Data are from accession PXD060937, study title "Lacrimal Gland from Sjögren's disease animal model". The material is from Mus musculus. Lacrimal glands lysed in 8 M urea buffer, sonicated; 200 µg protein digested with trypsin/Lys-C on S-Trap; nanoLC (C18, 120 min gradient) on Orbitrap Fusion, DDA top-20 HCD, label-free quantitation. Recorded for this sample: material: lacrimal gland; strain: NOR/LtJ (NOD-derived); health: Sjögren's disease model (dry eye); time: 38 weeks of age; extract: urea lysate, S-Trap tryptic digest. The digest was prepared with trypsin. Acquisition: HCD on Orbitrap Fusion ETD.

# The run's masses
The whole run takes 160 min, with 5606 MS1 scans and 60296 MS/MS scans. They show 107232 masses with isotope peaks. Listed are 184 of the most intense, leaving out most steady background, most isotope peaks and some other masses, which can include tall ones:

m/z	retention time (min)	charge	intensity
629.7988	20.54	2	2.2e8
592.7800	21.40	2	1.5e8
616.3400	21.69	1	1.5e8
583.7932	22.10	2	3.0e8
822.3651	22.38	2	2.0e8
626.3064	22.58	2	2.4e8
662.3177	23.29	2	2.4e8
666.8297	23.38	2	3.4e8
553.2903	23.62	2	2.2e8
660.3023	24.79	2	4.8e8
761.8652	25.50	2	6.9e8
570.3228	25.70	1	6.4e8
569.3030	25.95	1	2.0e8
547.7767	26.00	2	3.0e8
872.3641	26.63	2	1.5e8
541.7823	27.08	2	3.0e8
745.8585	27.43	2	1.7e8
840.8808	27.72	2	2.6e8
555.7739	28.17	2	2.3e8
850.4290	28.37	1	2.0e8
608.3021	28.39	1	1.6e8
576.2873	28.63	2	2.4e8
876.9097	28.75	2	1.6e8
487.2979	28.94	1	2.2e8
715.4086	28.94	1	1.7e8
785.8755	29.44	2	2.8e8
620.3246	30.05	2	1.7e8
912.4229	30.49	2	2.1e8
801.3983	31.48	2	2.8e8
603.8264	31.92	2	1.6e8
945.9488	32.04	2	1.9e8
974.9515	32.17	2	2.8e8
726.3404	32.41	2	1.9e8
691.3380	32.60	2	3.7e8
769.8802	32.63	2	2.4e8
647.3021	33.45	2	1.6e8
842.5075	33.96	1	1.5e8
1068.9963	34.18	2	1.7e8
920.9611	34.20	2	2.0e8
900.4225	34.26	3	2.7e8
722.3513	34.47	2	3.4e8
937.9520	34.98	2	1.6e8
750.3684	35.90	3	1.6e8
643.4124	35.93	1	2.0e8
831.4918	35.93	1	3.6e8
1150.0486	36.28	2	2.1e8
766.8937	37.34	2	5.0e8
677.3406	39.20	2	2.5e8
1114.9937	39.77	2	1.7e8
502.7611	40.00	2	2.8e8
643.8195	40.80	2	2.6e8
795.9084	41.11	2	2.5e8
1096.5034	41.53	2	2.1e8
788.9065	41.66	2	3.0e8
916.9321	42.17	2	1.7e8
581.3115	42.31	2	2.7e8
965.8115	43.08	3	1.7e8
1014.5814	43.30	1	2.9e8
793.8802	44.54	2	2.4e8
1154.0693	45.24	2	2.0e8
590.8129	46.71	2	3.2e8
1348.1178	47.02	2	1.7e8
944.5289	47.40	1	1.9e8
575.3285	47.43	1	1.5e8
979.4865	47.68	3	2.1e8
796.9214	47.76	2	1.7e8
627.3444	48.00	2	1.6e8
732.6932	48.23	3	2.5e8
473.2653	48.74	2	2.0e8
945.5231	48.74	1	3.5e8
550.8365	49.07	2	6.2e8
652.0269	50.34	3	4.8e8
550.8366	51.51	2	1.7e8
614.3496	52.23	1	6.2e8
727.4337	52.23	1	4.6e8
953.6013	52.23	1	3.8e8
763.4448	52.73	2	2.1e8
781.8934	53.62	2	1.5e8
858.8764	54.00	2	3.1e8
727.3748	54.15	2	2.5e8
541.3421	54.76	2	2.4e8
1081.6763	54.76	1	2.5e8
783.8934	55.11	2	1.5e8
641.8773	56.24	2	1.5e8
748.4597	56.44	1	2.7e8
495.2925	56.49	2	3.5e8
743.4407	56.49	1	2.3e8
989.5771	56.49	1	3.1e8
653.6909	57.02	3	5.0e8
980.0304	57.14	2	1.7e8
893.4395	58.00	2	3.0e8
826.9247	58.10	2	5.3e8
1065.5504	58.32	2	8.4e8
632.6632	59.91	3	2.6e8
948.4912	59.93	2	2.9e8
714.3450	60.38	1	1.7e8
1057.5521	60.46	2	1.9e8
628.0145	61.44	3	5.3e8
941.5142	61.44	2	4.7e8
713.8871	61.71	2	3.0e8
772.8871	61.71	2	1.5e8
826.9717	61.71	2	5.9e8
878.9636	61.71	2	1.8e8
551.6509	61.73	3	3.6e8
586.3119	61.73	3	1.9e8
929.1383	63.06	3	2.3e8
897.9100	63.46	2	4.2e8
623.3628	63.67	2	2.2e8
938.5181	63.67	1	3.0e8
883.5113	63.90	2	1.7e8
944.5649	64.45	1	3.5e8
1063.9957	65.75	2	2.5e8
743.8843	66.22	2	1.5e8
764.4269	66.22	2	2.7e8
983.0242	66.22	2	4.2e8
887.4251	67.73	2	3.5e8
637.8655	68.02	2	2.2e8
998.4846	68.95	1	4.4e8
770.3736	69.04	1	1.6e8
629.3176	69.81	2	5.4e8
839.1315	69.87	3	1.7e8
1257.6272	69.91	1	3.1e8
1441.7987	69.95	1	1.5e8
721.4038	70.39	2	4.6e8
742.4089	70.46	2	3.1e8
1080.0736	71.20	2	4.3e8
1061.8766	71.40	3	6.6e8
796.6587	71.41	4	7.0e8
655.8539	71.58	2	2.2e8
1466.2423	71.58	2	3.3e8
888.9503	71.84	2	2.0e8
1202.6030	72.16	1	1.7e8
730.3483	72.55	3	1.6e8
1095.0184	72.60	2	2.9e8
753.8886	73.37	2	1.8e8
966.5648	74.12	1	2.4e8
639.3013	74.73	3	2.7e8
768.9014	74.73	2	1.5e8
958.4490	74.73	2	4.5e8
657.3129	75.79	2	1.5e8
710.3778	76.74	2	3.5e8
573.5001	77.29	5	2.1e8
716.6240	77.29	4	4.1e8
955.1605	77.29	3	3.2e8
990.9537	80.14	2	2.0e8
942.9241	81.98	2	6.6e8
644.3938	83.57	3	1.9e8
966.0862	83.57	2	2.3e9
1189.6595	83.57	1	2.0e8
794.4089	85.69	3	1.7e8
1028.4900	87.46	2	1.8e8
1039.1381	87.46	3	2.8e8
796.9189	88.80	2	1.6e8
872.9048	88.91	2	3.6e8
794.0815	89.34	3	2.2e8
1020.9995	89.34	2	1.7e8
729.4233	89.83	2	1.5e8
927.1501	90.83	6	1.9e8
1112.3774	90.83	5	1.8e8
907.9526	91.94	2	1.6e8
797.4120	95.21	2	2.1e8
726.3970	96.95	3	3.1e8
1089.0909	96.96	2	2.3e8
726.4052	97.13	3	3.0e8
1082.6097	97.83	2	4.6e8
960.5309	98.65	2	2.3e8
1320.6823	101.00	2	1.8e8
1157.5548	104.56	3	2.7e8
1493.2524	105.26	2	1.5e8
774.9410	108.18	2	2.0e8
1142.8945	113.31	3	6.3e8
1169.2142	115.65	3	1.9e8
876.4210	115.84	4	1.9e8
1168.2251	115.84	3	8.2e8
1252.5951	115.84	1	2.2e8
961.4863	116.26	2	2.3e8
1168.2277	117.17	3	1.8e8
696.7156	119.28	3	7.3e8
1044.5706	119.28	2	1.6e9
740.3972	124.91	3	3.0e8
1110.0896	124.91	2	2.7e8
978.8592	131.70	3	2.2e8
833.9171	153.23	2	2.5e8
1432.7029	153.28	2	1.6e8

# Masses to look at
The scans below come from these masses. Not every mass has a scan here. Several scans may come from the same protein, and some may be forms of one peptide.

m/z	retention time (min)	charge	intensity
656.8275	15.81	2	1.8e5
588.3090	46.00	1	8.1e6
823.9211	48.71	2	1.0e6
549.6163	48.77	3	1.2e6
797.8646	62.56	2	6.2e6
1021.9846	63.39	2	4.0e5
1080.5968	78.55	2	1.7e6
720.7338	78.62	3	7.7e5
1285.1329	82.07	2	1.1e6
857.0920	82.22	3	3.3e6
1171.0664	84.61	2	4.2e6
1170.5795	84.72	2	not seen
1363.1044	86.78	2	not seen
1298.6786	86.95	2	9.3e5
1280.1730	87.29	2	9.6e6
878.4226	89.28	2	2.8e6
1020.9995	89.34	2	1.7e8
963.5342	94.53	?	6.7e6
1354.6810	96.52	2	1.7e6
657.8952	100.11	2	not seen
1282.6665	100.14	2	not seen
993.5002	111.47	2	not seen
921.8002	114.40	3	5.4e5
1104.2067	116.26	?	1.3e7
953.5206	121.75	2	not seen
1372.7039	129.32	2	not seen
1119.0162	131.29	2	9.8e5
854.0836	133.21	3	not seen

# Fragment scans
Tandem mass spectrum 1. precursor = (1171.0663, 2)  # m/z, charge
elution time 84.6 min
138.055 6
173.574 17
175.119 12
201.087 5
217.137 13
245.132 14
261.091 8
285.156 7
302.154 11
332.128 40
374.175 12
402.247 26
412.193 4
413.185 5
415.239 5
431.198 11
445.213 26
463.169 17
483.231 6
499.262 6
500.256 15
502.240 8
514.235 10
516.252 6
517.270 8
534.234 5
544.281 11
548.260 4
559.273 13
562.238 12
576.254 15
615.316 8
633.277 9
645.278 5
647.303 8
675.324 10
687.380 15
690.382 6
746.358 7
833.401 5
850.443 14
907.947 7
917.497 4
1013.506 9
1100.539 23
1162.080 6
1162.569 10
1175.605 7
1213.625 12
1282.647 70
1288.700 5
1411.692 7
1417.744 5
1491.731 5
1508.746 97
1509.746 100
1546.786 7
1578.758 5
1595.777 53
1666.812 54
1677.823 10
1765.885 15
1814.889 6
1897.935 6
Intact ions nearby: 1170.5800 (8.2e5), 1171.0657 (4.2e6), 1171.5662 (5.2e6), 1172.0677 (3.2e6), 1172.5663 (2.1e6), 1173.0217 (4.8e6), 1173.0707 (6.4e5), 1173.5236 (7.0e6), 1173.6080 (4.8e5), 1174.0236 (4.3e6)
Call: NAVLEHMEELQ[Deamidated]EQVATLTER
Confidence: tentative, 50%
Next best: NAVLEHMEELQEQ[Deamidated]VATLTER (speculative, 35%)
Protein: Formin-like protein 1 (Fmnl1, Q9JL26)
Peak identities (best match): 175.119 -> y1+; 285.156 -> b3+; 647.303 -> b6-NH3+; 690.382 -> y6+; 907.947 -> y15++; 917.497 -> y8+; 1162.080 -> p-H2O++; 1162.569 -> p-NH3++; 1175.605 -> y10+; 1288.700 -> y11+; 1417.744 -> y12+; 1546.786 -> y13+; 1677.823 -> y14+; 1814.889 -> y15+

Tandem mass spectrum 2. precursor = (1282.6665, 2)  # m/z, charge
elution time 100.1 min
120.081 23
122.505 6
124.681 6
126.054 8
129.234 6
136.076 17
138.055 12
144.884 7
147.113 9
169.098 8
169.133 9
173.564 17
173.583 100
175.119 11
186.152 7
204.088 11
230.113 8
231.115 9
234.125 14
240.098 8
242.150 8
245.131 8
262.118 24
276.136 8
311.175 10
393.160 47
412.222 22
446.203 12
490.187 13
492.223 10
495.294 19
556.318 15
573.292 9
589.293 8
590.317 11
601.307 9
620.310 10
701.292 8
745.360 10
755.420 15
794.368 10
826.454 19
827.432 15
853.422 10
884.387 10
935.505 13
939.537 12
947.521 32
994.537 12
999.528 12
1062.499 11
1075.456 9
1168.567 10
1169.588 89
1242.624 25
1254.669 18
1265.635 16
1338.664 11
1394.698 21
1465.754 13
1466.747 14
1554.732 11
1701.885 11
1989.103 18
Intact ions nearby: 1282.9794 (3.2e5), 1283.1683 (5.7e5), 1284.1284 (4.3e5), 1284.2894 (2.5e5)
Call: NFMVPVGGAIIAGFNEPFIQDISK
Confidence: good, 90%
Protein: O-phosphoseryl-tRNA(Sec) selenium transferase (Sepsecs, Q6P6M7)
Peak identities: 120.081 -> immonium F; 147.113 -> y1+; 234.125 -> a2+; 242.150 -> int(GAI); 262.118 -> b2+; 276.136 -> int(AGF); 311.175 -> int(PVGG); 393.160 -> b3+; 492.223 -> b4+; 495.294 -> int(PVGGAI); 573.292 -> y5-NH3+; 590.317 -> y5+; 947.521 -> y8+; 1394.698 -> y12+

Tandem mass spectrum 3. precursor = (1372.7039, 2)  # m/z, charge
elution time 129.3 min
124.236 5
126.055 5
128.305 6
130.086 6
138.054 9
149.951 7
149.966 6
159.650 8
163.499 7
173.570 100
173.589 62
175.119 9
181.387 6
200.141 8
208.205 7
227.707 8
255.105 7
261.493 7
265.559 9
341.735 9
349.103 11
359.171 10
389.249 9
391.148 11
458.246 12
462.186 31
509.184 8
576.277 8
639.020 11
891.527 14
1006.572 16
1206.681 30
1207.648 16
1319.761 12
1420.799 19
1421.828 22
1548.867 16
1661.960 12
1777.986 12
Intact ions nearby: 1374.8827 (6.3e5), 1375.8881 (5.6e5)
Call: IC[Methylthio]QAIETYDLQTLSLDFLELLTR
Confidence: good, 90%
Protein: Formin-like protein 1 (Fmnl1, Q9JL26)
Peak identities: 175.119 -> y1+; 349.103 -> int(C[Methylthio]QA); 389.249 -> y3+; 391.148 -> b3+; 462.186 -> b4+; 891.527 -> y7+; 1006.572 -> y8+; 1206.681 -> y10+; 1319.761 -> y11+; 1420.799 -> y12+; 1548.867 -> y13+; 1661.960 -> y14+

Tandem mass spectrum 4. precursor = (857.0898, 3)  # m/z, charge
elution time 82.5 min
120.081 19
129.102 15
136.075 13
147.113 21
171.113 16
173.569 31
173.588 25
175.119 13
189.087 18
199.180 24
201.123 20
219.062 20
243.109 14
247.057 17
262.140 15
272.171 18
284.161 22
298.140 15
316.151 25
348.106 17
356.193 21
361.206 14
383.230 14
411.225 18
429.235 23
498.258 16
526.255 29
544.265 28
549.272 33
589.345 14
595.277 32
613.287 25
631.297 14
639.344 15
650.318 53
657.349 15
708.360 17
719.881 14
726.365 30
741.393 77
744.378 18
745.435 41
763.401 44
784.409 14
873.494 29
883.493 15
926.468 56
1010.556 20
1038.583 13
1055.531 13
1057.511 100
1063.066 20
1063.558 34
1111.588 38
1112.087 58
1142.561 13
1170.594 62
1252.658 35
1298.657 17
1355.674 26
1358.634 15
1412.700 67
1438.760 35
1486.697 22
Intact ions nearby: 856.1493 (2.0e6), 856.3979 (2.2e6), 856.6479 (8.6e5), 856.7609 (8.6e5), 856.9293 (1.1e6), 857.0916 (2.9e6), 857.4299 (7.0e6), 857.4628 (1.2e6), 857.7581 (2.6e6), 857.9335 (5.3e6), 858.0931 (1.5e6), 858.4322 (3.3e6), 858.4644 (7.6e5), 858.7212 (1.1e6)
Call: C[Methylthio]PTPPMMTLISVGGQHQGVFGLPR
Confidence: firm, 99%
Protein: Palmitoyl-protein thioesterase 1 (Ppt1, O88531)
Peak identities: 120.081 -> immonium F; 175.119 -> y1+; 219.062 -> a2+; 243.109 -> int(GGQ); 247.057 -> b2+; 272.171 -> y2+; 348.106 -> b3+; 589.345 -> y5+; 719.881 -> y14++; 741.393 -> y21+++; 745.435 -> y7+; 873.494 -> y8+; 883.493 -> y17++; 1010.556 -> y9+; 1063.066 -> y20++; 1111.588 -> y21++; 1112.087 -> y21++ M+1; 1252.658 -> y12+; 1438.760 -> y14+

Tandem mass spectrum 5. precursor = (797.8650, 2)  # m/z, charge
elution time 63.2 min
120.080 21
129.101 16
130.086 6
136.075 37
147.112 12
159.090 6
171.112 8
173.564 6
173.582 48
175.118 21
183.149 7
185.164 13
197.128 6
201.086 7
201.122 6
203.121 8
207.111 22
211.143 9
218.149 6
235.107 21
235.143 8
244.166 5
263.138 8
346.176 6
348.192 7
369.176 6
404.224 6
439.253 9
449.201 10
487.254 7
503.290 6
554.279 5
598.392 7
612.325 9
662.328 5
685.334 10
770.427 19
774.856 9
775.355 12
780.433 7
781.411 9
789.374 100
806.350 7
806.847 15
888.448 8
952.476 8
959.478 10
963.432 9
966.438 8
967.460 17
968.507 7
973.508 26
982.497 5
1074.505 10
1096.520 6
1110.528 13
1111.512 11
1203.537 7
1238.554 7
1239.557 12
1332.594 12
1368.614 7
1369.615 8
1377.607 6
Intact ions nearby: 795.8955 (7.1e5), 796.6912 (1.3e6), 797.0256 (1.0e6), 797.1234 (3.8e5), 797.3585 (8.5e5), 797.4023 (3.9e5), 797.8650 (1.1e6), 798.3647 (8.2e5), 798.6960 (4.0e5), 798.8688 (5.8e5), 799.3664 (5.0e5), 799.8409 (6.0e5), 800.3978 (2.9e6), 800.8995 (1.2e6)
Call: VYEEDAVPGLTPC[Methylthio]R
Confidence: firm, 99%
Protein: Cytochrome b-c1 complex subunit 1, mitochondrial (Uqcrc1, Q9CZ13)
Peak identities: 136.075 -> immonium Y; 175.118 -> y1+; 235.143 -> a2+; 263.138 -> b2+; 789.374 -> y7+; 806.350 -> b7+; 888.448 -> y8+; 959.478 -> y9+; 1074.505 -> y10+; 1203.537 -> y11+; 1332.594 -> y12+

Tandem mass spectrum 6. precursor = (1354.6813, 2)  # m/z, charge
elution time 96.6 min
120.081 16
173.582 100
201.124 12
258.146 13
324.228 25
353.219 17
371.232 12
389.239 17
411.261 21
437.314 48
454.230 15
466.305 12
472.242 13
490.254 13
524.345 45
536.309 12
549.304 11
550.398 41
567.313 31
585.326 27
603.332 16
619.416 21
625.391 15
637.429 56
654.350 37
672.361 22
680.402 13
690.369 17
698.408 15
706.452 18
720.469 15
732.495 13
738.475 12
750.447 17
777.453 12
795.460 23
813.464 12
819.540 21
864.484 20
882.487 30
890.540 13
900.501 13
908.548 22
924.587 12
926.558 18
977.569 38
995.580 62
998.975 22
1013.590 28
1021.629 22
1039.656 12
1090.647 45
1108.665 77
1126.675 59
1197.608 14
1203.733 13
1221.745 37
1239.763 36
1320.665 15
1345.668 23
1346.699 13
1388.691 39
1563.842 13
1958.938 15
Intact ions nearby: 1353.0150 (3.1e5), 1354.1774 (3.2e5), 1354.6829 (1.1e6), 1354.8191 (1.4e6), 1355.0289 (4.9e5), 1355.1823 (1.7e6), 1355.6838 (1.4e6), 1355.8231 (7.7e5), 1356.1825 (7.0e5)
Call: GIISILDEEC[Methylthio]LRPGEATDLTFLEK
Confidence: good, 90%
Protein: Unconventional myosin-Ic (Myo1c, Q9WTI7)
Peak identities: 120.081 -> immonium F; 258.146 -> y2-H2O+; 353.219 -> b4-H2O+; 371.232 -> b4+; 389.239 -> y3+; 466.305 -> b5-H2O+; 536.309 -> y4+; 750.447 -> y6+; 998.975 -> y17++; 1320.665 -> y12+; 1345.668 -> p-H2O++; 1388.691 -> b12+; 1958.938 -> b18+

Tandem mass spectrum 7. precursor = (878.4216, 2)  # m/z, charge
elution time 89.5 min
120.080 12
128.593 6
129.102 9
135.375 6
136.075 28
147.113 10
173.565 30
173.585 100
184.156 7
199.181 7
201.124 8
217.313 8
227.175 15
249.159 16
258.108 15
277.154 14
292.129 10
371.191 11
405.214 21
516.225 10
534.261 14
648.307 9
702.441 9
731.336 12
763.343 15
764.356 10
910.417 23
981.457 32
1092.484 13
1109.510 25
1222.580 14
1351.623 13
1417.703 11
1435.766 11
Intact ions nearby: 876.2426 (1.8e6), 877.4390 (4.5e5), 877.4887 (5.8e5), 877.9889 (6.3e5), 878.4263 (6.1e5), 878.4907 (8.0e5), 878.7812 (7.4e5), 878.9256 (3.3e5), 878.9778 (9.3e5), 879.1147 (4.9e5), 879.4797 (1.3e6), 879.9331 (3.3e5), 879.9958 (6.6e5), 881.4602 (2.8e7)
Call: LYQELQAFDATAEEK
Confidence: firm, 99%
Protein: ABPBG7 (Scgb2b7, D3YYY1)
Peak identities: 120.080 -> immonium F; 129.102 -> y1-H2O+; 136.075 -> immonium Y; 147.113 -> y1+; 249.159 -> a2+; 258.108 -> int(QE); 277.154 -> b2+; 292.129 -> int(YQ); 371.191 -> int(QEL); 405.214 -> b3+; 534.261 -> b4+; 648.307 -> y6+; 731.336 -> y13-H2O++; 763.343 -> y7+; 910.417 -> y8+; 981.457 -> y9+; 1092.484 -> y10-NH3+; 1109.510 -> y10+; 1222.580 -> y11+; 1351.623 -> y12+

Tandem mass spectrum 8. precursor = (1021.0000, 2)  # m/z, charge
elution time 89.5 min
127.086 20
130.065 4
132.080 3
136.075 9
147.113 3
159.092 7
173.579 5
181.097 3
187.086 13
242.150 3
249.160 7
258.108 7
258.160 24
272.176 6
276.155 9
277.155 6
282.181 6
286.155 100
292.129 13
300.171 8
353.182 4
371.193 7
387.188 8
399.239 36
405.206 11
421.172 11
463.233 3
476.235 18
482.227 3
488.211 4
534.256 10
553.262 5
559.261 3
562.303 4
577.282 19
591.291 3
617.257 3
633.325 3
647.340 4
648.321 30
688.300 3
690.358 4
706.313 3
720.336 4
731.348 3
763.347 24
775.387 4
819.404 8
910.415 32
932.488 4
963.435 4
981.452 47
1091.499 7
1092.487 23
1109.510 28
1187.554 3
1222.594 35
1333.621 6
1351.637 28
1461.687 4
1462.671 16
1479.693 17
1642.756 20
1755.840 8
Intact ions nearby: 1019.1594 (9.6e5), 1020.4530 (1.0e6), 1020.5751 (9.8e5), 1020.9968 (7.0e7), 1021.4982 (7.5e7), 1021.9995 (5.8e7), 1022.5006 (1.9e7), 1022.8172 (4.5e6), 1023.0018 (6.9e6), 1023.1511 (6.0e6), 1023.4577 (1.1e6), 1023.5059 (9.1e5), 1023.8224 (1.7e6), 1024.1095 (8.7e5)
Against scan 7, this peptide measures about 285.16 Da heavier. Recurring here: scan 7's y1+, y6+, y7+, y8+, y9+, y10+, y11+ and y12+. Shifted by that mass: that scan's b2+ to 562.303 (b4+ here), b3+ to 690.358 (b5+ here), b4+ to 819.404 (b6+ here).
Call: VWLYQELQAFDATAEEK
Confidence: firm, 99%
Protein: ABPBG7 (Scgb2b7, D3YYY1)
Peak identities: 136.075 -> immonium Y; 147.113 -> y1+; 159.092 -> immonium W; 242.150 -> int(LQ); 249.160 -> int(LY-CO); 258.108 -> int(QE); 258.160 -> a2+; 272.176 -> int(WL-CO); 276.155 -> y2+; 277.155 -> int(LY); 286.155 -> b2+; 292.129 -> int(YQ); 300.171 -> int(WL); 353.182 -> int(QEL-H2O); 371.193 -> int(QEL); 387.188 -> y3-H2O+; 399.239 -> b3+; 421.172 -> int(YQE); 463.233 -> int(WLY); 476.235 -> y4+; 482.227 -> y9-H2O++; 534.256 -> int(LYQE); 562.303 -> b4+; 577.282 -> y5+; 591.291 -> int(WLYQ); 648.321 -> y6+; 690.358 -> b5+; 731.348 -> y13-H2O++; 763.347 -> y7+; 819.404 -> b6+; 910.415 -> y8+; 932.488 -> b7+; 963.435 -> y9-H2O+; 981.452 -> y9+; 1091.499 -> y10-H2O+; 1092.487 -> y10-NH3+; 1109.510 -> y10+; 1222.594 -> y11+; 1333.621 -> y12-H2O+; 1351.637 -> y12+; 1461.687 -> y13-H2O+; 1462.671 -> y13-NH3+; 1479.693 -> y13+; 1642.756 -> y14+; 1755.840 -> y15+

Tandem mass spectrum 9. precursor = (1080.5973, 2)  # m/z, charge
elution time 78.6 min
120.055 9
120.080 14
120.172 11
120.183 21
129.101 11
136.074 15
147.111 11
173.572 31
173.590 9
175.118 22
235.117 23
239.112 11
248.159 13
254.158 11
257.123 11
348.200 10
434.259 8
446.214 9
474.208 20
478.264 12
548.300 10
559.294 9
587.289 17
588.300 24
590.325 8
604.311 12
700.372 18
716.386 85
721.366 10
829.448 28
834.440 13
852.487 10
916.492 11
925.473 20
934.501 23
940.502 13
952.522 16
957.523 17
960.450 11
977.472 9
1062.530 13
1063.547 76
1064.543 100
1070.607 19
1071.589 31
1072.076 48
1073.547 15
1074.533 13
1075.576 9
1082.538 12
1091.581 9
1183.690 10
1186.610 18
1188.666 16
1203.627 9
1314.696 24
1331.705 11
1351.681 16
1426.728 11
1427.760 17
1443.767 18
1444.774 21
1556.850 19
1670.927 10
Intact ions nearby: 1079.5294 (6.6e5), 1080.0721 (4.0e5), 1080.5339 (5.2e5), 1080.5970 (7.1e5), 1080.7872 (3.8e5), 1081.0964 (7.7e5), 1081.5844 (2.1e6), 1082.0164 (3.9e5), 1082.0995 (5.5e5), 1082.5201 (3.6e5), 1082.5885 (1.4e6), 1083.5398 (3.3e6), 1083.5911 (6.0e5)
Call: QQPHLLEMLIQLPANSVTK
Confidence: firm, 99%
Protein: GPI-anchor transamidase component PIGT (Pigt, Q8BXQ2)
Peak identities: 129.101 -> y1-H2O+; 147.111 -> y1+; 235.117 -> int(PH); 239.112 -> b2-H2O+; 248.159 -> y2+; 257.123 -> b2+; 348.200 -> int(PHL); 434.259 -> y4+; 474.208 -> b4-NH3+; 548.300 -> y5+; 587.289 -> b5-NH3+; 590.325 -> int(PHLLE); 604.311 -> b5+; 700.372 -> b6-NH3+; 716.386 -> y7+; 721.366 -> int(PHLLEM); 940.502 -> y9-NH3+; 952.522 -> y17++; 957.523 -> y9+; 960.450 -> b8-NH3+; 977.472 -> b8+; 1070.607 -> y10+; 1071.589 -> p-H2O++; 1072.076 -> p-NH3++; 1073.547 -> b9-NH3+; 1183.690 -> y11+; 1186.610 -> b10-NH3+; 1203.627 -> b10+; 1314.696 -> b11-NH3+; 1331.705 -> b11+; 1426.728 -> y13-NH3+; 1427.760 -> b12-NH3+; 1443.767 -> y13+; 1444.774 -> b12+; 1556.850 -> y14+

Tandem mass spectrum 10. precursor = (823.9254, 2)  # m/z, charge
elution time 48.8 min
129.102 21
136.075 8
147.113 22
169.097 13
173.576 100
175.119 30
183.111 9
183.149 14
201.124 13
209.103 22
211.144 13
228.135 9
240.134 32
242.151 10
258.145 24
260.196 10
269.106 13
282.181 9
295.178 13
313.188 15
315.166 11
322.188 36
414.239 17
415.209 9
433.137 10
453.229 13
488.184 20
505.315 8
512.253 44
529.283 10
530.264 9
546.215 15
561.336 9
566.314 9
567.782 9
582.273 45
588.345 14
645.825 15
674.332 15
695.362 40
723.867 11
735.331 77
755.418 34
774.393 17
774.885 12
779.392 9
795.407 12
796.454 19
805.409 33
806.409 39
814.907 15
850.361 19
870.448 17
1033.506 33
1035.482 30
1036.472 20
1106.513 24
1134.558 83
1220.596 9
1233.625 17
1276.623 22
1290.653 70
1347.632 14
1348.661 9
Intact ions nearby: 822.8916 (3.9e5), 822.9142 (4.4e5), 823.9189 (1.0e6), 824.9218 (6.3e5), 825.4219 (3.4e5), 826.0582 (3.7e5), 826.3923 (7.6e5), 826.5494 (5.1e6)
Call: VTVAGLAGKDPVQC[Methylthio]SR
Confidence: good, 90%
Protein: Parkinson disease protein 7 homolog (Park7, Q99LX0)
Peak identities: 175.119 -> y1+; 183.111 -> b2-H2O+; 201.124 -> b2+; 228.135 -> int(VAG); 242.151 -> int(AGL); 282.181 -> b3-H2O+; 313.188 -> int(AGLA); 674.332 -> y13++; 723.867 -> y14++; 735.331 -> y6+; 774.393 -> y15++; 814.907 -> p-H2O++; 850.361 -> y7+; 1035.482 -> y9+; 1106.513 -> y10+; 1276.623 -> y12+

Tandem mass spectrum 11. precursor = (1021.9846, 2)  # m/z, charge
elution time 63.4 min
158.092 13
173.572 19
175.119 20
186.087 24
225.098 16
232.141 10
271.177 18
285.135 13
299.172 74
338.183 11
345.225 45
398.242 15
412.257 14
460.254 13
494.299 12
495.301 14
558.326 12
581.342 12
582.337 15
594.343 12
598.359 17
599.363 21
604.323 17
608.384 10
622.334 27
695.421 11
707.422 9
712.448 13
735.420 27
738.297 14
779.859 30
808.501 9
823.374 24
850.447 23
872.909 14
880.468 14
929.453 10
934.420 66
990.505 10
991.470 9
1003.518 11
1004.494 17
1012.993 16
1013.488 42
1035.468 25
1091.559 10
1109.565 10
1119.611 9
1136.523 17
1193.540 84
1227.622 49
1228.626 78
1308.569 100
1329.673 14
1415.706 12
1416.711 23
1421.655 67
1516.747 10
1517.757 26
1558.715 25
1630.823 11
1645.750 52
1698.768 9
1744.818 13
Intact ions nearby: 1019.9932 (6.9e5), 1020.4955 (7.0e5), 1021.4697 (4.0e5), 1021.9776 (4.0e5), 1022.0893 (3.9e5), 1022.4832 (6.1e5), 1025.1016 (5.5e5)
Call: NALVSHLDGTTPVC[Methylthio]EDIGR
Confidence: firm, 99%
Protein: Cytochrome b-c1 complex subunit 1, mitochondrial (Uqcrc1, Q9CZ13)
Peak identities: 158.092 -> a2+; 175.119 -> y1+; 186.087 -> b2+; 225.098 -> int(SH); 232.141 -> y2+; 271.177 -> a3+; 299.172 -> b3+; 338.183 -> int(SHL); 345.225 -> y3+; 398.242 -> b4+; 460.254 -> y4+; 594.343 -> a6+; 604.323 -> b6-H2O+; 622.334 -> b6+; 707.422 -> a7+; 735.420 -> b7+; 738.297 -> y6+; 779.859 -> y14++; 823.374 -> y15++; 850.447 -> b8+; 872.909 -> y16++; 929.453 -> y17++; 934.420 -> y8+; 990.505 -> b10-H2O+; 1012.993 -> p-H2O++; 1013.488 -> p-NH3++; 1035.468 -> y9+; 1091.559 -> b11-H2O+; 1109.565 -> b11+; 1136.523 -> y10+; 1193.540 -> y11+; 1308.569 -> y12+; 1421.655 -> y13+; 1558.715 -> y14+; 1645.750 -> y15+; 1698.768 -> b16+; 1744.818 -> y16+
Probably mixed in: GLLGALTSTPYSPTQHLER (2+), giving 412.257 -> b5+; 880.468 -> y7+; 1227.622 -> y10+; 1415.706 -> y12+; 1516.747 -> y13+

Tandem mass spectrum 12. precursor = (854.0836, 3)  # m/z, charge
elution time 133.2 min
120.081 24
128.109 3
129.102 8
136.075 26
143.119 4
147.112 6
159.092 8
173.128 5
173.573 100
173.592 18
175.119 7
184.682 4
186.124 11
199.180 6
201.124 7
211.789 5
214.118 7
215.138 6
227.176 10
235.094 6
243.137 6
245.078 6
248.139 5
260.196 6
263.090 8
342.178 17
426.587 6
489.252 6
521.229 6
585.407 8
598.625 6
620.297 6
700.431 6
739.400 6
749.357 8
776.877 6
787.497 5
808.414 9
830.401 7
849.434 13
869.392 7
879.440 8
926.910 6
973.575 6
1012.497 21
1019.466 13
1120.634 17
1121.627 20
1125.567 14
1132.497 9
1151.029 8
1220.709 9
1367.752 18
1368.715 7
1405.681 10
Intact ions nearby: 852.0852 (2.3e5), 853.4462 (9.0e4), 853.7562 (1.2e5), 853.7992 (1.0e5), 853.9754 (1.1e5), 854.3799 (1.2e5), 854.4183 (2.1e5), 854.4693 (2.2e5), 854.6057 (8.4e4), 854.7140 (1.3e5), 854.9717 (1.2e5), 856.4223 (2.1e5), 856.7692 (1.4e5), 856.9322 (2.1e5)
Call: EDYLVEAMEILELYC[Methylthio]DLLLAR
Confidence: good, 90%
Protein: IST1 homolog (Ist1, Q9CX00)
Peak identities: 136.075 -> immonium Y; 175.119 -> y1+; 245.078 -> b2+; 521.229 -> b4+; 585.407 -> y5+; 620.297 -> b5+; 700.431 -> y6+; 849.434 -> y7+; 1012.497 -> y8+; 1125.567 -> y9+

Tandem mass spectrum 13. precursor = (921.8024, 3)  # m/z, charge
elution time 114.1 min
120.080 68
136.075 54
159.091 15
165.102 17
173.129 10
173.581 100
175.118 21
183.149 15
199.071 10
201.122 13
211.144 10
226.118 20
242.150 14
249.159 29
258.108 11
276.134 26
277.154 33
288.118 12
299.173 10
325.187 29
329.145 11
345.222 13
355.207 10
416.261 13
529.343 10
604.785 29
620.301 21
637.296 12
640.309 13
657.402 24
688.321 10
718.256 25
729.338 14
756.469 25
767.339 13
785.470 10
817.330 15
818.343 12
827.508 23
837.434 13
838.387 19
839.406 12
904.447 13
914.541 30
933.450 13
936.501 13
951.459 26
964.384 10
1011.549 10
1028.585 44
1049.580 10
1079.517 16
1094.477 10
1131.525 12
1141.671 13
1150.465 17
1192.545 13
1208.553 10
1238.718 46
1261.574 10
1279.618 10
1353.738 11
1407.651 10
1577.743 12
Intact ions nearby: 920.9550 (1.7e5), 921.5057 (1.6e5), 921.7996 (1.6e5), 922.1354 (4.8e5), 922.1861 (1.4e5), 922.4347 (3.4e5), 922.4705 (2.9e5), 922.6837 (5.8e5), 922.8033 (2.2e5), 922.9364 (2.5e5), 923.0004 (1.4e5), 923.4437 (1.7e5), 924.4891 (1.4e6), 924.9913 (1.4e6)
Call: IYVPQVC[Methylthio]EDVFADPLNSAVQLAGLR
Confidence: firm, 99%
Protein: Armadillo repeat-containing protein 10 (Armc10, Q9D0L7)
Peak identities: 120.080 -> immonium F; 136.075 -> immonium Y; 175.118 -> y1+; 242.150 -> int(LAG); 249.159 -> a2+; 277.154 -> b2+; 325.187 -> int(VPQ); 345.222 -> y3+; 416.261 -> y4+; 529.343 -> y5+; 657.402 -> y6+; 718.256 -> int(PQVC[Methylthio]ED); 756.469 -> y7+; 827.508 -> y8+; 914.541 -> y9+; 1011.549 -> y10-NH3+; 1028.585 -> y10+; 1141.671 -> y11+; 1192.545 -> b10+; 1238.718 -> y12+; 1353.738 -> y13+

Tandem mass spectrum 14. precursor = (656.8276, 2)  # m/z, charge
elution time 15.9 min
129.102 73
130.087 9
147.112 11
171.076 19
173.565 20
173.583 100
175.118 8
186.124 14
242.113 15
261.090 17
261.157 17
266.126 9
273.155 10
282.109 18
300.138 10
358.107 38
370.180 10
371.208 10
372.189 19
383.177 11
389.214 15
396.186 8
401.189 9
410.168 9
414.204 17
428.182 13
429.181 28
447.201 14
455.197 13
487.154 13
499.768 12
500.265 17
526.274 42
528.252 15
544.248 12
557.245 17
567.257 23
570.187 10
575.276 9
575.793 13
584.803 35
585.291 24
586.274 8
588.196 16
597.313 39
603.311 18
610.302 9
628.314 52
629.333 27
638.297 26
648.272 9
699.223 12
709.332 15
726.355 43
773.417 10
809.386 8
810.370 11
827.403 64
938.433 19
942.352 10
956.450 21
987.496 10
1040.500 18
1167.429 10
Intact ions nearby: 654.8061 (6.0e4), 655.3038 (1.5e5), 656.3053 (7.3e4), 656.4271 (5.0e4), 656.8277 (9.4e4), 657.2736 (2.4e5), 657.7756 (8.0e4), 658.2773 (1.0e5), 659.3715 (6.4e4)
Call: none found

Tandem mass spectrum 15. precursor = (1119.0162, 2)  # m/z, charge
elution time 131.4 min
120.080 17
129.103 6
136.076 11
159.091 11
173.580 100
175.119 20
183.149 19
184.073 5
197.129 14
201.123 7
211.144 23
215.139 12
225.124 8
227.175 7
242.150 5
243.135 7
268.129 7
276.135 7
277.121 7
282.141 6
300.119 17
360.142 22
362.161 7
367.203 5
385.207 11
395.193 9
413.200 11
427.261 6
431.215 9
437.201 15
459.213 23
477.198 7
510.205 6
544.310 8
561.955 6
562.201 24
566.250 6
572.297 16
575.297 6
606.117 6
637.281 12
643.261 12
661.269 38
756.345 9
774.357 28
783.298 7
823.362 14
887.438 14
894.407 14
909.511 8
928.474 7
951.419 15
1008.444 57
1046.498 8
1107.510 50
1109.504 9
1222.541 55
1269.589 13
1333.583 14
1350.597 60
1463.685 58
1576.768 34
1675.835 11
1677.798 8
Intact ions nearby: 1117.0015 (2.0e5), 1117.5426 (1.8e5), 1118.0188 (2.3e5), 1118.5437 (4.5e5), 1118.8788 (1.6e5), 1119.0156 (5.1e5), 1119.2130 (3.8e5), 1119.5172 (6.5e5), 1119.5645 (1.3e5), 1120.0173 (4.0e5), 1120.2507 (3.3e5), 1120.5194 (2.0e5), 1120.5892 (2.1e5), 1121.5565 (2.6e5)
Call: SDPLC[Methylthio]VLLQDVGGAWAELC[Methylthio]R
Confidence: firm, 99%
Protein: Copine-1 (Cpne1, Q8C166)
Peak identities: 159.091 -> immonium W; 175.119 -> y1+; 183.149 -> int(PL-CO); 211.144 -> int(PL); 215.139 -> int(EL-CO); 225.124 -> int(EL-H2O); 227.175 -> int(LL); 242.150 -> int(LQ); 243.135 -> int(EL); 300.119 -> b3+; 360.142 -> int(PLC[Methylthio]); 385.207 -> a4+; 395.193 -> b4-H2O+; 413.200 -> b4+; 437.201 -> y3+; 459.213 -> int(PLC[Methylthio]V); 562.201 -> b5+; 566.250 -> y4+; 572.297 -> int(PLC[Methylthio]VL); 637.281 -> y5+; 643.261 -> b6-H2O+; 661.269 -> b6+; 756.345 -> b7-H2O+; 774.357 -> b7+; 823.362 -> y6+; 887.438 -> b8+; 894.407 -> y7+; 951.419 -> y8+; 1008.444 -> y9+; 1107.510 -> y10+; 1222.541 -> y11+; 1269.589 -> b12-NH3+; 1333.583 -> y12-NH3+; 1350.597 -> y12+; 1463.685 -> y13+; 1576.768 -> y14+; 1675.835 -> y15+

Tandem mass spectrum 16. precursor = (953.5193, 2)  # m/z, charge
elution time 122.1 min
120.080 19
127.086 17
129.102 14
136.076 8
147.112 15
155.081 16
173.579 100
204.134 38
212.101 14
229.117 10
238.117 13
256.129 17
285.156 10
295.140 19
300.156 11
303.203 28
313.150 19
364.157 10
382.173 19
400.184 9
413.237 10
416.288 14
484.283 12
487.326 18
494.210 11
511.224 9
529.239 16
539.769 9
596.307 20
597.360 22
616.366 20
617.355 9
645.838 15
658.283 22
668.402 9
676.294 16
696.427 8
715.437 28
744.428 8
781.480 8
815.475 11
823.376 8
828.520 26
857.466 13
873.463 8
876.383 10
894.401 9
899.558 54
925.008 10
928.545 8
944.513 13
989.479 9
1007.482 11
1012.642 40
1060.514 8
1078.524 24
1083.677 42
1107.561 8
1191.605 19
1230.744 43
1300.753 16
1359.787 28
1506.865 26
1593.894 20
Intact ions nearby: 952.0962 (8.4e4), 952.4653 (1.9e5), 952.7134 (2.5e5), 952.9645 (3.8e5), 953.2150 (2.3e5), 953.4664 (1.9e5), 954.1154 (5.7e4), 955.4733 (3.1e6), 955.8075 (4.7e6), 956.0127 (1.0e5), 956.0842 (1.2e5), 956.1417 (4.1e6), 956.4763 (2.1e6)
Call: GPGTSFEFALAIVEALVGK
Confidence: firm, 99%
Protein: Parkinson disease protein 7 homolog (Park7, Q99LX0)
Peak identities: 120.080 -> immonium F; 127.086 -> a2+; 129.102 -> y1-H2O+; 147.112 -> y1+; 155.081 -> b2+; 204.134 -> y2+; 212.101 -> b3+; 229.117 -> int(VE); 238.117 -> int(PGT-H2O); 256.129 -> int(PGT); 285.156 -> a4+; 295.140 -> b4-H2O+; 300.156 -> int(VEA); 303.203 -> y3+; 313.150 -> b4+; 382.173 -> b5-H2O+; 400.184 -> b5+; 413.237 -> int(AIVE); 416.288 -> y4+; 487.326 -> y5+; 529.239 -> b6-H2O+; 616.366 -> y6+; 658.283 -> b7-H2O+; 676.294 -> b7+; 715.437 -> y7+; 828.520 -> y8+; 876.383 -> b9-H2O+; 894.401 -> b9+; 899.558 -> y9+; 925.008 -> y18++; 944.513 -> p-H2O++; 989.479 -> b10-H2O+; 1007.482 -> b10+; 1012.642 -> y10+; 1060.514 -> b11-H2O+; 1078.524 -> b11+; 1083.677 -> y11+; 1191.605 -> b12+; 1230.744 -> y12+; 1359.787 -> y13+; 1506.865 -> y14+; 1593.894 -> y15+

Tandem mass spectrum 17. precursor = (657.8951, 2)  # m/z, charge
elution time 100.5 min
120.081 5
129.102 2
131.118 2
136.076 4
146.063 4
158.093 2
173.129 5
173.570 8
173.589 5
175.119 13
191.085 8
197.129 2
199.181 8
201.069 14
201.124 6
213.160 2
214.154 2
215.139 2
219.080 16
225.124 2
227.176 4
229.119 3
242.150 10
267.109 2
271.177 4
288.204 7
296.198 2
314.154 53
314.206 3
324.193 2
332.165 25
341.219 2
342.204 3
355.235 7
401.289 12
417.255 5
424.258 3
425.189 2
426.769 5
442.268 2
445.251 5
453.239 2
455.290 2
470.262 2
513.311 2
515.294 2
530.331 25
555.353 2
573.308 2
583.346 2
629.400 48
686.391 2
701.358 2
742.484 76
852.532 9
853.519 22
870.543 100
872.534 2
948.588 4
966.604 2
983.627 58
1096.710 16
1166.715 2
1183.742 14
Call: MSLLQLVEILR
Confidence: firm, 99%
Protein: Unconventional myosin-Ic (Myo1c, Q9WTI7)
Peak identities: 158.093 -> y1-NH3+; 173.129 -> int(SL-CO); 175.119 -> y1+; 191.085 -> a2+; 199.181 -> int(LL-CO); 201.069 -> b2-H2O+; 201.124 -> int(SL); 213.160 -> int(LV); 214.154 -> int(LQ-CO); 219.080 -> b2+; 227.176 -> int(LL); 229.119 -> int(VE); 242.150 -> int(LQ); 271.177 -> y2-NH3+; 288.204 -> y2+; 296.198 -> int(SLL-H2O); 314.154 -> b3-H2O+; 314.206 -> int(SLL); 324.193 -> int(LVE-H2O); 332.165 -> b3+; 341.219 -> int(QLV); 342.204 -> int(LVE); 355.235 -> int(LLQ); 401.289 -> y3+; 417.255 -> a4+; 426.769 -> y7-H2O++; 442.268 -> int(SLLQ); 445.251 -> b4+; 455.290 -> int(LVEI); 470.262 -> int(QLVE); 530.331 -> y4+; 573.308 -> b5+; 629.400 -> y5+; 686.391 -> b6+; 742.484 -> y6+; 852.532 -> y7-H2O+; 853.519 -> y7-NH3+; 870.543 -> y7+; 966.604 -> y8-NH3+; 983.627 -> y8+; 1096.710 -> y9+; 1166.715 -> y10-NH3+; 1183.742 -> y10+

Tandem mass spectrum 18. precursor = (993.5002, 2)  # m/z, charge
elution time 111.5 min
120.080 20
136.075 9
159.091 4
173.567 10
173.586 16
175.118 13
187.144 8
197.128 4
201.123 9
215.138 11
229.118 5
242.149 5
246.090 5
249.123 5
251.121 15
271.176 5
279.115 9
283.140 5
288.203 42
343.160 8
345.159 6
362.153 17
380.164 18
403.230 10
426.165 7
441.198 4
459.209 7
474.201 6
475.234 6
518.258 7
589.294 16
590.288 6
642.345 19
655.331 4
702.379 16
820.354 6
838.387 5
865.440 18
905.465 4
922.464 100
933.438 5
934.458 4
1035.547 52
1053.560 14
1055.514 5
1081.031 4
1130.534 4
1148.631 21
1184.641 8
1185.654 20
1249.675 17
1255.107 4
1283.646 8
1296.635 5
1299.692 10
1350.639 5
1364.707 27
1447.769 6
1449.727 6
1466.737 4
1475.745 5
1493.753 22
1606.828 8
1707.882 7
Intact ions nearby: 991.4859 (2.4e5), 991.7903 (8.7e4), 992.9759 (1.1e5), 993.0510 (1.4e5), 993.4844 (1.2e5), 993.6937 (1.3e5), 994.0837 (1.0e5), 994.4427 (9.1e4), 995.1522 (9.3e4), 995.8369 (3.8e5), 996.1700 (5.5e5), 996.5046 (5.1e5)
Call: MFTLEDTLLGYIADDLR
Confidence: firm, 99%
Protein: ADP-ribosyl cyclase/cyclic ADP-ribose hydrolase 1 (Cd38, P56528)
Peak identities: 120.080 -> immonium F; 136.075 -> immonium Y; 175.118 -> y1+; 187.144 -> int(TL-CO); 197.128 -> int(TL-H2O); 201.123 -> int(DL-CO); 215.138 -> int(TL); 229.118 -> int(DL); 249.123 -> int(FT); 251.121 -> a2+; 271.176 -> y2-NH3+; 279.115 -> b2+; 288.203 -> y2+; 362.153 -> b3-H2O+; 380.164 -> b3+; 403.230 -> y3+; 459.209 -> int(TLED); 475.234 -> b4-H2O+; 518.258 -> y4+; 589.294 -> y5+; 702.379 -> y6+; 820.354 -> b7-H2O+; 865.440 -> y7+; 922.464 -> y8+; 933.438 -> b8-H2O+; 1035.547 -> y9+; 1148.631 -> y10+; 1249.675 -> y11+; 1364.707 -> y12+; 1475.745 -> y13-H2O+; 1493.753 -> y13+; 1606.828 -> y14+; 1707.882 -> y15+

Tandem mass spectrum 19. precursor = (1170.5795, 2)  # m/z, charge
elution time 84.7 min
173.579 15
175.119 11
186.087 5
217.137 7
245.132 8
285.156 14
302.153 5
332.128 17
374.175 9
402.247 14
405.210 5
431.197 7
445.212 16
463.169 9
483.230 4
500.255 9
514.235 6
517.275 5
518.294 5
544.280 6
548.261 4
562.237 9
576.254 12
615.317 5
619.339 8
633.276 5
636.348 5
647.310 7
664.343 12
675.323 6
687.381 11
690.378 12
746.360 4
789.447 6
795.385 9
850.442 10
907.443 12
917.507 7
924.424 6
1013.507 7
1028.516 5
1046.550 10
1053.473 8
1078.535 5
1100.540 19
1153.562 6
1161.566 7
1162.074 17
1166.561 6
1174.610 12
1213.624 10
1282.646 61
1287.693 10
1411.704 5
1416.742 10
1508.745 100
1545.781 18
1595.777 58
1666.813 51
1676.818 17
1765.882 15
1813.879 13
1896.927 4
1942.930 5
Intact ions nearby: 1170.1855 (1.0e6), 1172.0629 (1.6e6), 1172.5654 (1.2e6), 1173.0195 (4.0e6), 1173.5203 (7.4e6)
Call: NAVLEHMEELQEQVATLTER
Confidence: firm, 99%
Protein: Formin-like protein 1 (Fmnl1, Q9JL26)
Peak identities: 175.119 -> y1+; 186.087 -> b2+; 285.156 -> b3+; 405.210 -> y3+; 518.294 -> y4+; 619.339 -> y5+; 636.348 -> a6+; 647.310 -> b6-NH3+; 664.343 -> b6+; 690.378 -> y6+; 789.447 -> y7+; 795.385 -> b7+; 907.443 -> y15++; 917.507 -> y8+; 924.424 -> b8+; 1028.516 -> y17++; 1046.550 -> y9+; 1053.473 -> b9+; 1161.566 -> p-H2O++; 1162.074 -> p-NH3++; 1166.561 -> b10+; 1174.610 -> y10+; 1287.693 -> y11+; 1416.742 -> y12+; 1545.781 -> y13+; 1676.818 -> y14+; 1813.879 -> y15+; 1942.930 -> y16+

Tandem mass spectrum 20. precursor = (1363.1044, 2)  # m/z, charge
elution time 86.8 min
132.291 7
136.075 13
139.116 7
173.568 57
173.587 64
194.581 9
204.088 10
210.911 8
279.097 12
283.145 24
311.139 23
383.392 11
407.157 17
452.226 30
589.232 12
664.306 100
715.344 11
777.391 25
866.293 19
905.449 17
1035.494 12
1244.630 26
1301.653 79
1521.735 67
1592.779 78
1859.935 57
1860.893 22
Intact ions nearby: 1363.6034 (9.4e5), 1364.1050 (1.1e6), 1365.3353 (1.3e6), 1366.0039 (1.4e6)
Call: YFYDQC[Methylthio]PAVAGYGPIEQLPDYNR
Confidence: firm, 99%
Protein: Cytochrome b-c1 complex subunit 1, mitochondrial (Uqcrc1, Q9CZ13)
Peak identities: 136.075 -> immonium Y; 279.097 -> int(YD); 283.145 -> a2+; 311.139 -> b2+; 407.157 -> int(YDQ); 452.226 -> y3+; 589.232 -> b4+; 664.306 -> y5+; 777.391 -> y6+; 866.293 -> b6+; 905.449 -> y7+; 1244.630 -> y10+; 1301.653 -> y11+; 1521.735 -> y13+; 1592.779 -> y14+; 1859.935 -> y17+

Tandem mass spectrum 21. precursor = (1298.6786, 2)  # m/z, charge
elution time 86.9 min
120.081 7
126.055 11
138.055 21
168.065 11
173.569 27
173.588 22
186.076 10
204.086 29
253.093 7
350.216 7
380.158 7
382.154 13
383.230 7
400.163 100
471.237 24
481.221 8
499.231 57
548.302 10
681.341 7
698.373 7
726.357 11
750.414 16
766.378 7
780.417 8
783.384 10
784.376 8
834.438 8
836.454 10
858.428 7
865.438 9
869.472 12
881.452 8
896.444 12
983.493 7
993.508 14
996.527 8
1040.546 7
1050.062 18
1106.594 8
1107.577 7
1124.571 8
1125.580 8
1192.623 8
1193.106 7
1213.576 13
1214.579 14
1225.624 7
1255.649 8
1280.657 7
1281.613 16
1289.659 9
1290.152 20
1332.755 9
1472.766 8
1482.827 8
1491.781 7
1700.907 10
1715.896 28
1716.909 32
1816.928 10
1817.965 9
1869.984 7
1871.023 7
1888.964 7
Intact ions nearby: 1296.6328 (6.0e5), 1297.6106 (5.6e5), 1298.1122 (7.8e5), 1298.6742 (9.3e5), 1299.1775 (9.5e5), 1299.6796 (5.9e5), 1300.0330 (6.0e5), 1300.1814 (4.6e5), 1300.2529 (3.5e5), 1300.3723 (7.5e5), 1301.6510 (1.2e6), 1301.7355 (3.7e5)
Call: FDHVPLATPNGDILIQDLSFEVR
Confidence: good, 90%
Protein: ATP-binding cassette sub-family D member 3 (Abcd3, P55096)
Peak identities: 120.081 -> immonium F; 253.093 -> int(DH); 382.154 -> b3-H2O+; 383.230 -> int(PLAT); 400.163 -> b3+; 471.237 -> a4+; 481.221 -> b4-H2O+; 499.231 -> b4+; 750.414 -> y6+; 780.417 -> b7+; 865.438 -> y7+; 881.452 -> b8+; 993.508 -> y8+; 1040.546 -> y19-H2O++; 1106.594 -> y9+; 1289.659 -> p-H2O++; 1290.152 -> p-NH3++; 1332.755 -> y11+; 1472.766 -> b14-H2O+; 1715.896 -> y15+; 1716.909 -> y15+ M+1; 1816.928 -> y16+; 1869.984 -> y17-H2O+
Probably mixed in: VIHDNFGIVEGLMTTVHAITATQK (2+), giving 350.216 -> b3+; 548.302 -> y5+; 726.357 -> b6+; 783.384 -> b7+; 1124.571 -> b10+

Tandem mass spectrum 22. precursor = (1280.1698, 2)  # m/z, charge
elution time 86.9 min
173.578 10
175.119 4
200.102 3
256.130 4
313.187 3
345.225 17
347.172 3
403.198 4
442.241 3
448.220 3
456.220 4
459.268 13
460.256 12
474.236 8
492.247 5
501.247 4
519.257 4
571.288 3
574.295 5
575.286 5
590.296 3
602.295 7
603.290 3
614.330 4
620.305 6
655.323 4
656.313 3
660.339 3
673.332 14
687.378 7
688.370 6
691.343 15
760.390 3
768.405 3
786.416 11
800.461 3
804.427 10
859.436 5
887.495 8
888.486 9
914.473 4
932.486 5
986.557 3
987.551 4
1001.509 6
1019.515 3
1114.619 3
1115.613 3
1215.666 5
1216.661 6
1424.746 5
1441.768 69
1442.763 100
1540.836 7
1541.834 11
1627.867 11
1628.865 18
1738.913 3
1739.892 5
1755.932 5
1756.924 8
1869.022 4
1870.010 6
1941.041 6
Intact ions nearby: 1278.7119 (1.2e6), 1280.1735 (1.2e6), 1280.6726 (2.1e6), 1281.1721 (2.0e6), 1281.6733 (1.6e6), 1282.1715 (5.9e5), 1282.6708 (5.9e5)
Call: TATFAQALQSVPETQVSILDNGLR
Confidence: firm, 99%
Protein: Cytochrome b-c1 complex subunit 1, mitochondrial (Uqcrc1, Q9CZ13)
Peak identities: 175.119 -> y1+; 200.102 -> int(AQ); 256.130 -> b3-H2O+; 313.187 -> int(QAL); 345.225 -> y3+; 347.172 -> int(FAQ); 403.198 -> b4-H2O+; 442.241 -> y4-NH3+; 448.220 -> int(TFAQ); 459.268 -> y4+; 474.236 -> b5-H2O+; 492.247 -> b5+; 574.295 -> y5+; 602.295 -> b6-H2O+; 620.305 -> b6+; 673.332 -> b7-H2O+; 687.378 -> y6+; 691.343 -> b7+; 786.416 -> b8-H2O+; 800.461 -> y7+; 804.427 -> b8+; 887.495 -> y8+; 914.473 -> b9-H2O+; 932.486 -> b9+; 986.557 -> y9+; 1001.509 -> b10-H2O+; 1019.515 -> b10+; 1114.619 -> y10+; 1115.613 -> y10+ M+1; 1215.666 -> y11+; 1216.661 -> y11+ M+1; 1424.746 -> y13-NH3+; 1441.768 -> y13+; 1442.763 -> y13+ M+1; 1540.836 -> y14+; 1541.834 -> y14+ M+1; 1627.867 -> y15+; 1628.865 -> y15+ M+1; 1738.913 -> y16-NH3+; 1755.932 -> y16+; 1756.924 -> y16+ M+1; 1869.022 -> y17+; 1870.010 -> y17+ M+1

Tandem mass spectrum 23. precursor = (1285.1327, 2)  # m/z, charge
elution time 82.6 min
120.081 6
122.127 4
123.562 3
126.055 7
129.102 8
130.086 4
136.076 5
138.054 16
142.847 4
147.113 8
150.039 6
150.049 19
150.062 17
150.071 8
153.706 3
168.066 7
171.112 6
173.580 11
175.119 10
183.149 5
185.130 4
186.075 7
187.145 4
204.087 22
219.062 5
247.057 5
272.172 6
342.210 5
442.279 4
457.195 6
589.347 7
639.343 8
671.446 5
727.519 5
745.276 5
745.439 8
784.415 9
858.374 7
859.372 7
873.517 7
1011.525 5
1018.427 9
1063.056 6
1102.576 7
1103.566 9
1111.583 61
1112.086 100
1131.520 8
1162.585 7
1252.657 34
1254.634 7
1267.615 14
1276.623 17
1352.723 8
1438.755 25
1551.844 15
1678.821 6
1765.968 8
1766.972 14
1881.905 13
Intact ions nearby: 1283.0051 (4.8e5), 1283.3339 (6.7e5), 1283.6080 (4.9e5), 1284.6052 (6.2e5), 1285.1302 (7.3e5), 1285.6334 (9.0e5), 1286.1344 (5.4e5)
The same neutral mass as scan 4, at another charge and at about the same time. Recurring here: scan 4's y1+, y2+, y5+, y7+, y12+, y14+, y20++ and y21++.
Call: C[Methylthio]PTPPMMTLISVGGQHQGVFGLPR
Confidence: firm, 99%
Protein: Palmitoyl-protein thioesterase 1 (Ppt1, O88531)
Peak identities: 120.081 -> immonium F; 175.119 -> y1+; 219.062 -> a2+; 247.057 -> b2+; 272.172 -> y2+; 442.279 -> y4+; 457.195 -> int(PPMM); 589.347 -> y5+; 745.439 -> y7+; 1018.427 -> b9+; 1063.056 -> y20++; 1102.576 -> y21-H2O++; 1111.583 -> y21++; 1112.086 -> y21++ M+1; 1131.520 -> b10+; 1252.657 -> y12+; 1276.623 -> p-NH3++; 1438.755 -> y14+; 1551.844 -> y15+; 1765.968 -> y17+; 1766.972 -> y17+ M+1

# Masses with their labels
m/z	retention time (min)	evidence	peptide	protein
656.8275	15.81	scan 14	unknown	-
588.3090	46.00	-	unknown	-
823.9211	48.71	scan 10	VTVAGLAGKDPVQC[Methylthio]SR	Park7
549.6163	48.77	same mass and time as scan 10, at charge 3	VTVAGLAGKDPVQC[Methylthio]SR	Park7
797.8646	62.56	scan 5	VYEEDAVPGLTPC[Methylthio]R	Uqcrc1
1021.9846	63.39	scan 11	NALVSHLDGTTPVC[Methylthio]EDIGR	Uqcrc1
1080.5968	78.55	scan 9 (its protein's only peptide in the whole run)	QQPHLLEMLIQLPANSVTK	Pigt (rests on one peptide)
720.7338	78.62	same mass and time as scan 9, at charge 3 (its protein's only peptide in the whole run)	QQPHLLEMLIQLPANSVTK	Pigt (rests on one peptide)
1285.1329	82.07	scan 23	C[Methylthio]PTPPMMTLISVGGQHQGVFGLPR	Ppt1
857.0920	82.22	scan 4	C[Methylthio]PTPPMMTLISVGGQHQGVFGLPR	Ppt1
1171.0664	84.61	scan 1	NAVLEHMEELQ[Deamidated]EQVATLTER (site uncertain)	Fmnl1
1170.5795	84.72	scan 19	NAVLEHMEELQEQVATLTER	Fmnl1
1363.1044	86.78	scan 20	YFYDQC[Methylthio]PAVAGYGPIEQLPDYNR	Uqcrc1
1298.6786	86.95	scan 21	FDHVPLATPNGDILIQDLSFEVR	Abcd3
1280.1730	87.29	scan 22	TATFAQALQSVPETQVSILDNGLR	Uqcrc1
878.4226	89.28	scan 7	LYQELQAFDATAEEK	Scgb2b7
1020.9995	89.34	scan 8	VWLYQELQAFDATAEEK	Scgb2b7
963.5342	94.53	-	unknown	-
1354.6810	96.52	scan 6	GIISILDEEC[Methylthio]LRPGEATDLTFLEK	Myo1c
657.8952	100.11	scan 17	MSLLQLVEILR	Myo1c
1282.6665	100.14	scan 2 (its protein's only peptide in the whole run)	NFMVPVGGAIIAGFNEPFIQDISK	Sepsecs (rests on one peptide)
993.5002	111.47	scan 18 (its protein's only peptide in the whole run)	MFTLEDTLLGYIADDLR	Cd38 (rests on one peptide)
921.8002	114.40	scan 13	IYVPQVC[Methylthio]EDVFADPLNSAVQLAGLR	Armc10
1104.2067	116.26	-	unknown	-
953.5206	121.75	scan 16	GPGTSFEFALAIVEALVGK	Park7
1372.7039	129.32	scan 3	IC[Methylthio]QAIETYDLQTLSLDFLELLTR	Fmnl1
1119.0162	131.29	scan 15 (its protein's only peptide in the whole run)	SDPLC[Methylthio]VLLQDVGGAWAELC[Methylthio]R	Cpne1 (rests on one peptide)
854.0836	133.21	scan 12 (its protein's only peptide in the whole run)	EDYLVEAMEILELYC[Methylthio]DLLLAR	Ist1 (rests on one peptide)

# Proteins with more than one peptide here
- Scans 1, 3 and 19: 2 peptides of Formin-like protein 1 (Fmnl1, Q9JL26). These scans cover residues 394-413 and 727-749 of its 1094 residues.
- Scans 5, 11, 20 and 22: 4 peptides of Cytochrome b-c1 complex subunit 1, mitochondrial (Uqcrc1, Q9CZ13). These scans cover residues 35-58, 256-269, 397-415 and 448-470 of its 480 residues.
- Scans 6 and 17: 2 peptides of Unconventional myosin-Ic (Myo1c, Q9WTI7). These scans cover residues 489-512 and 606-616 of its 1063 residues.
- Scans 7 and 8: 2 peptides of ABPBG7 (Scgb2b7, D3YYY1). These scans cover residues 40-56 of its 112 residues.
- Scans 10 and 16: 2 peptides of Parkinson disease protein 7 homolog (Park7, Q99LX0). These scans cover residues 33-48 and 157-175 of its 189 residues.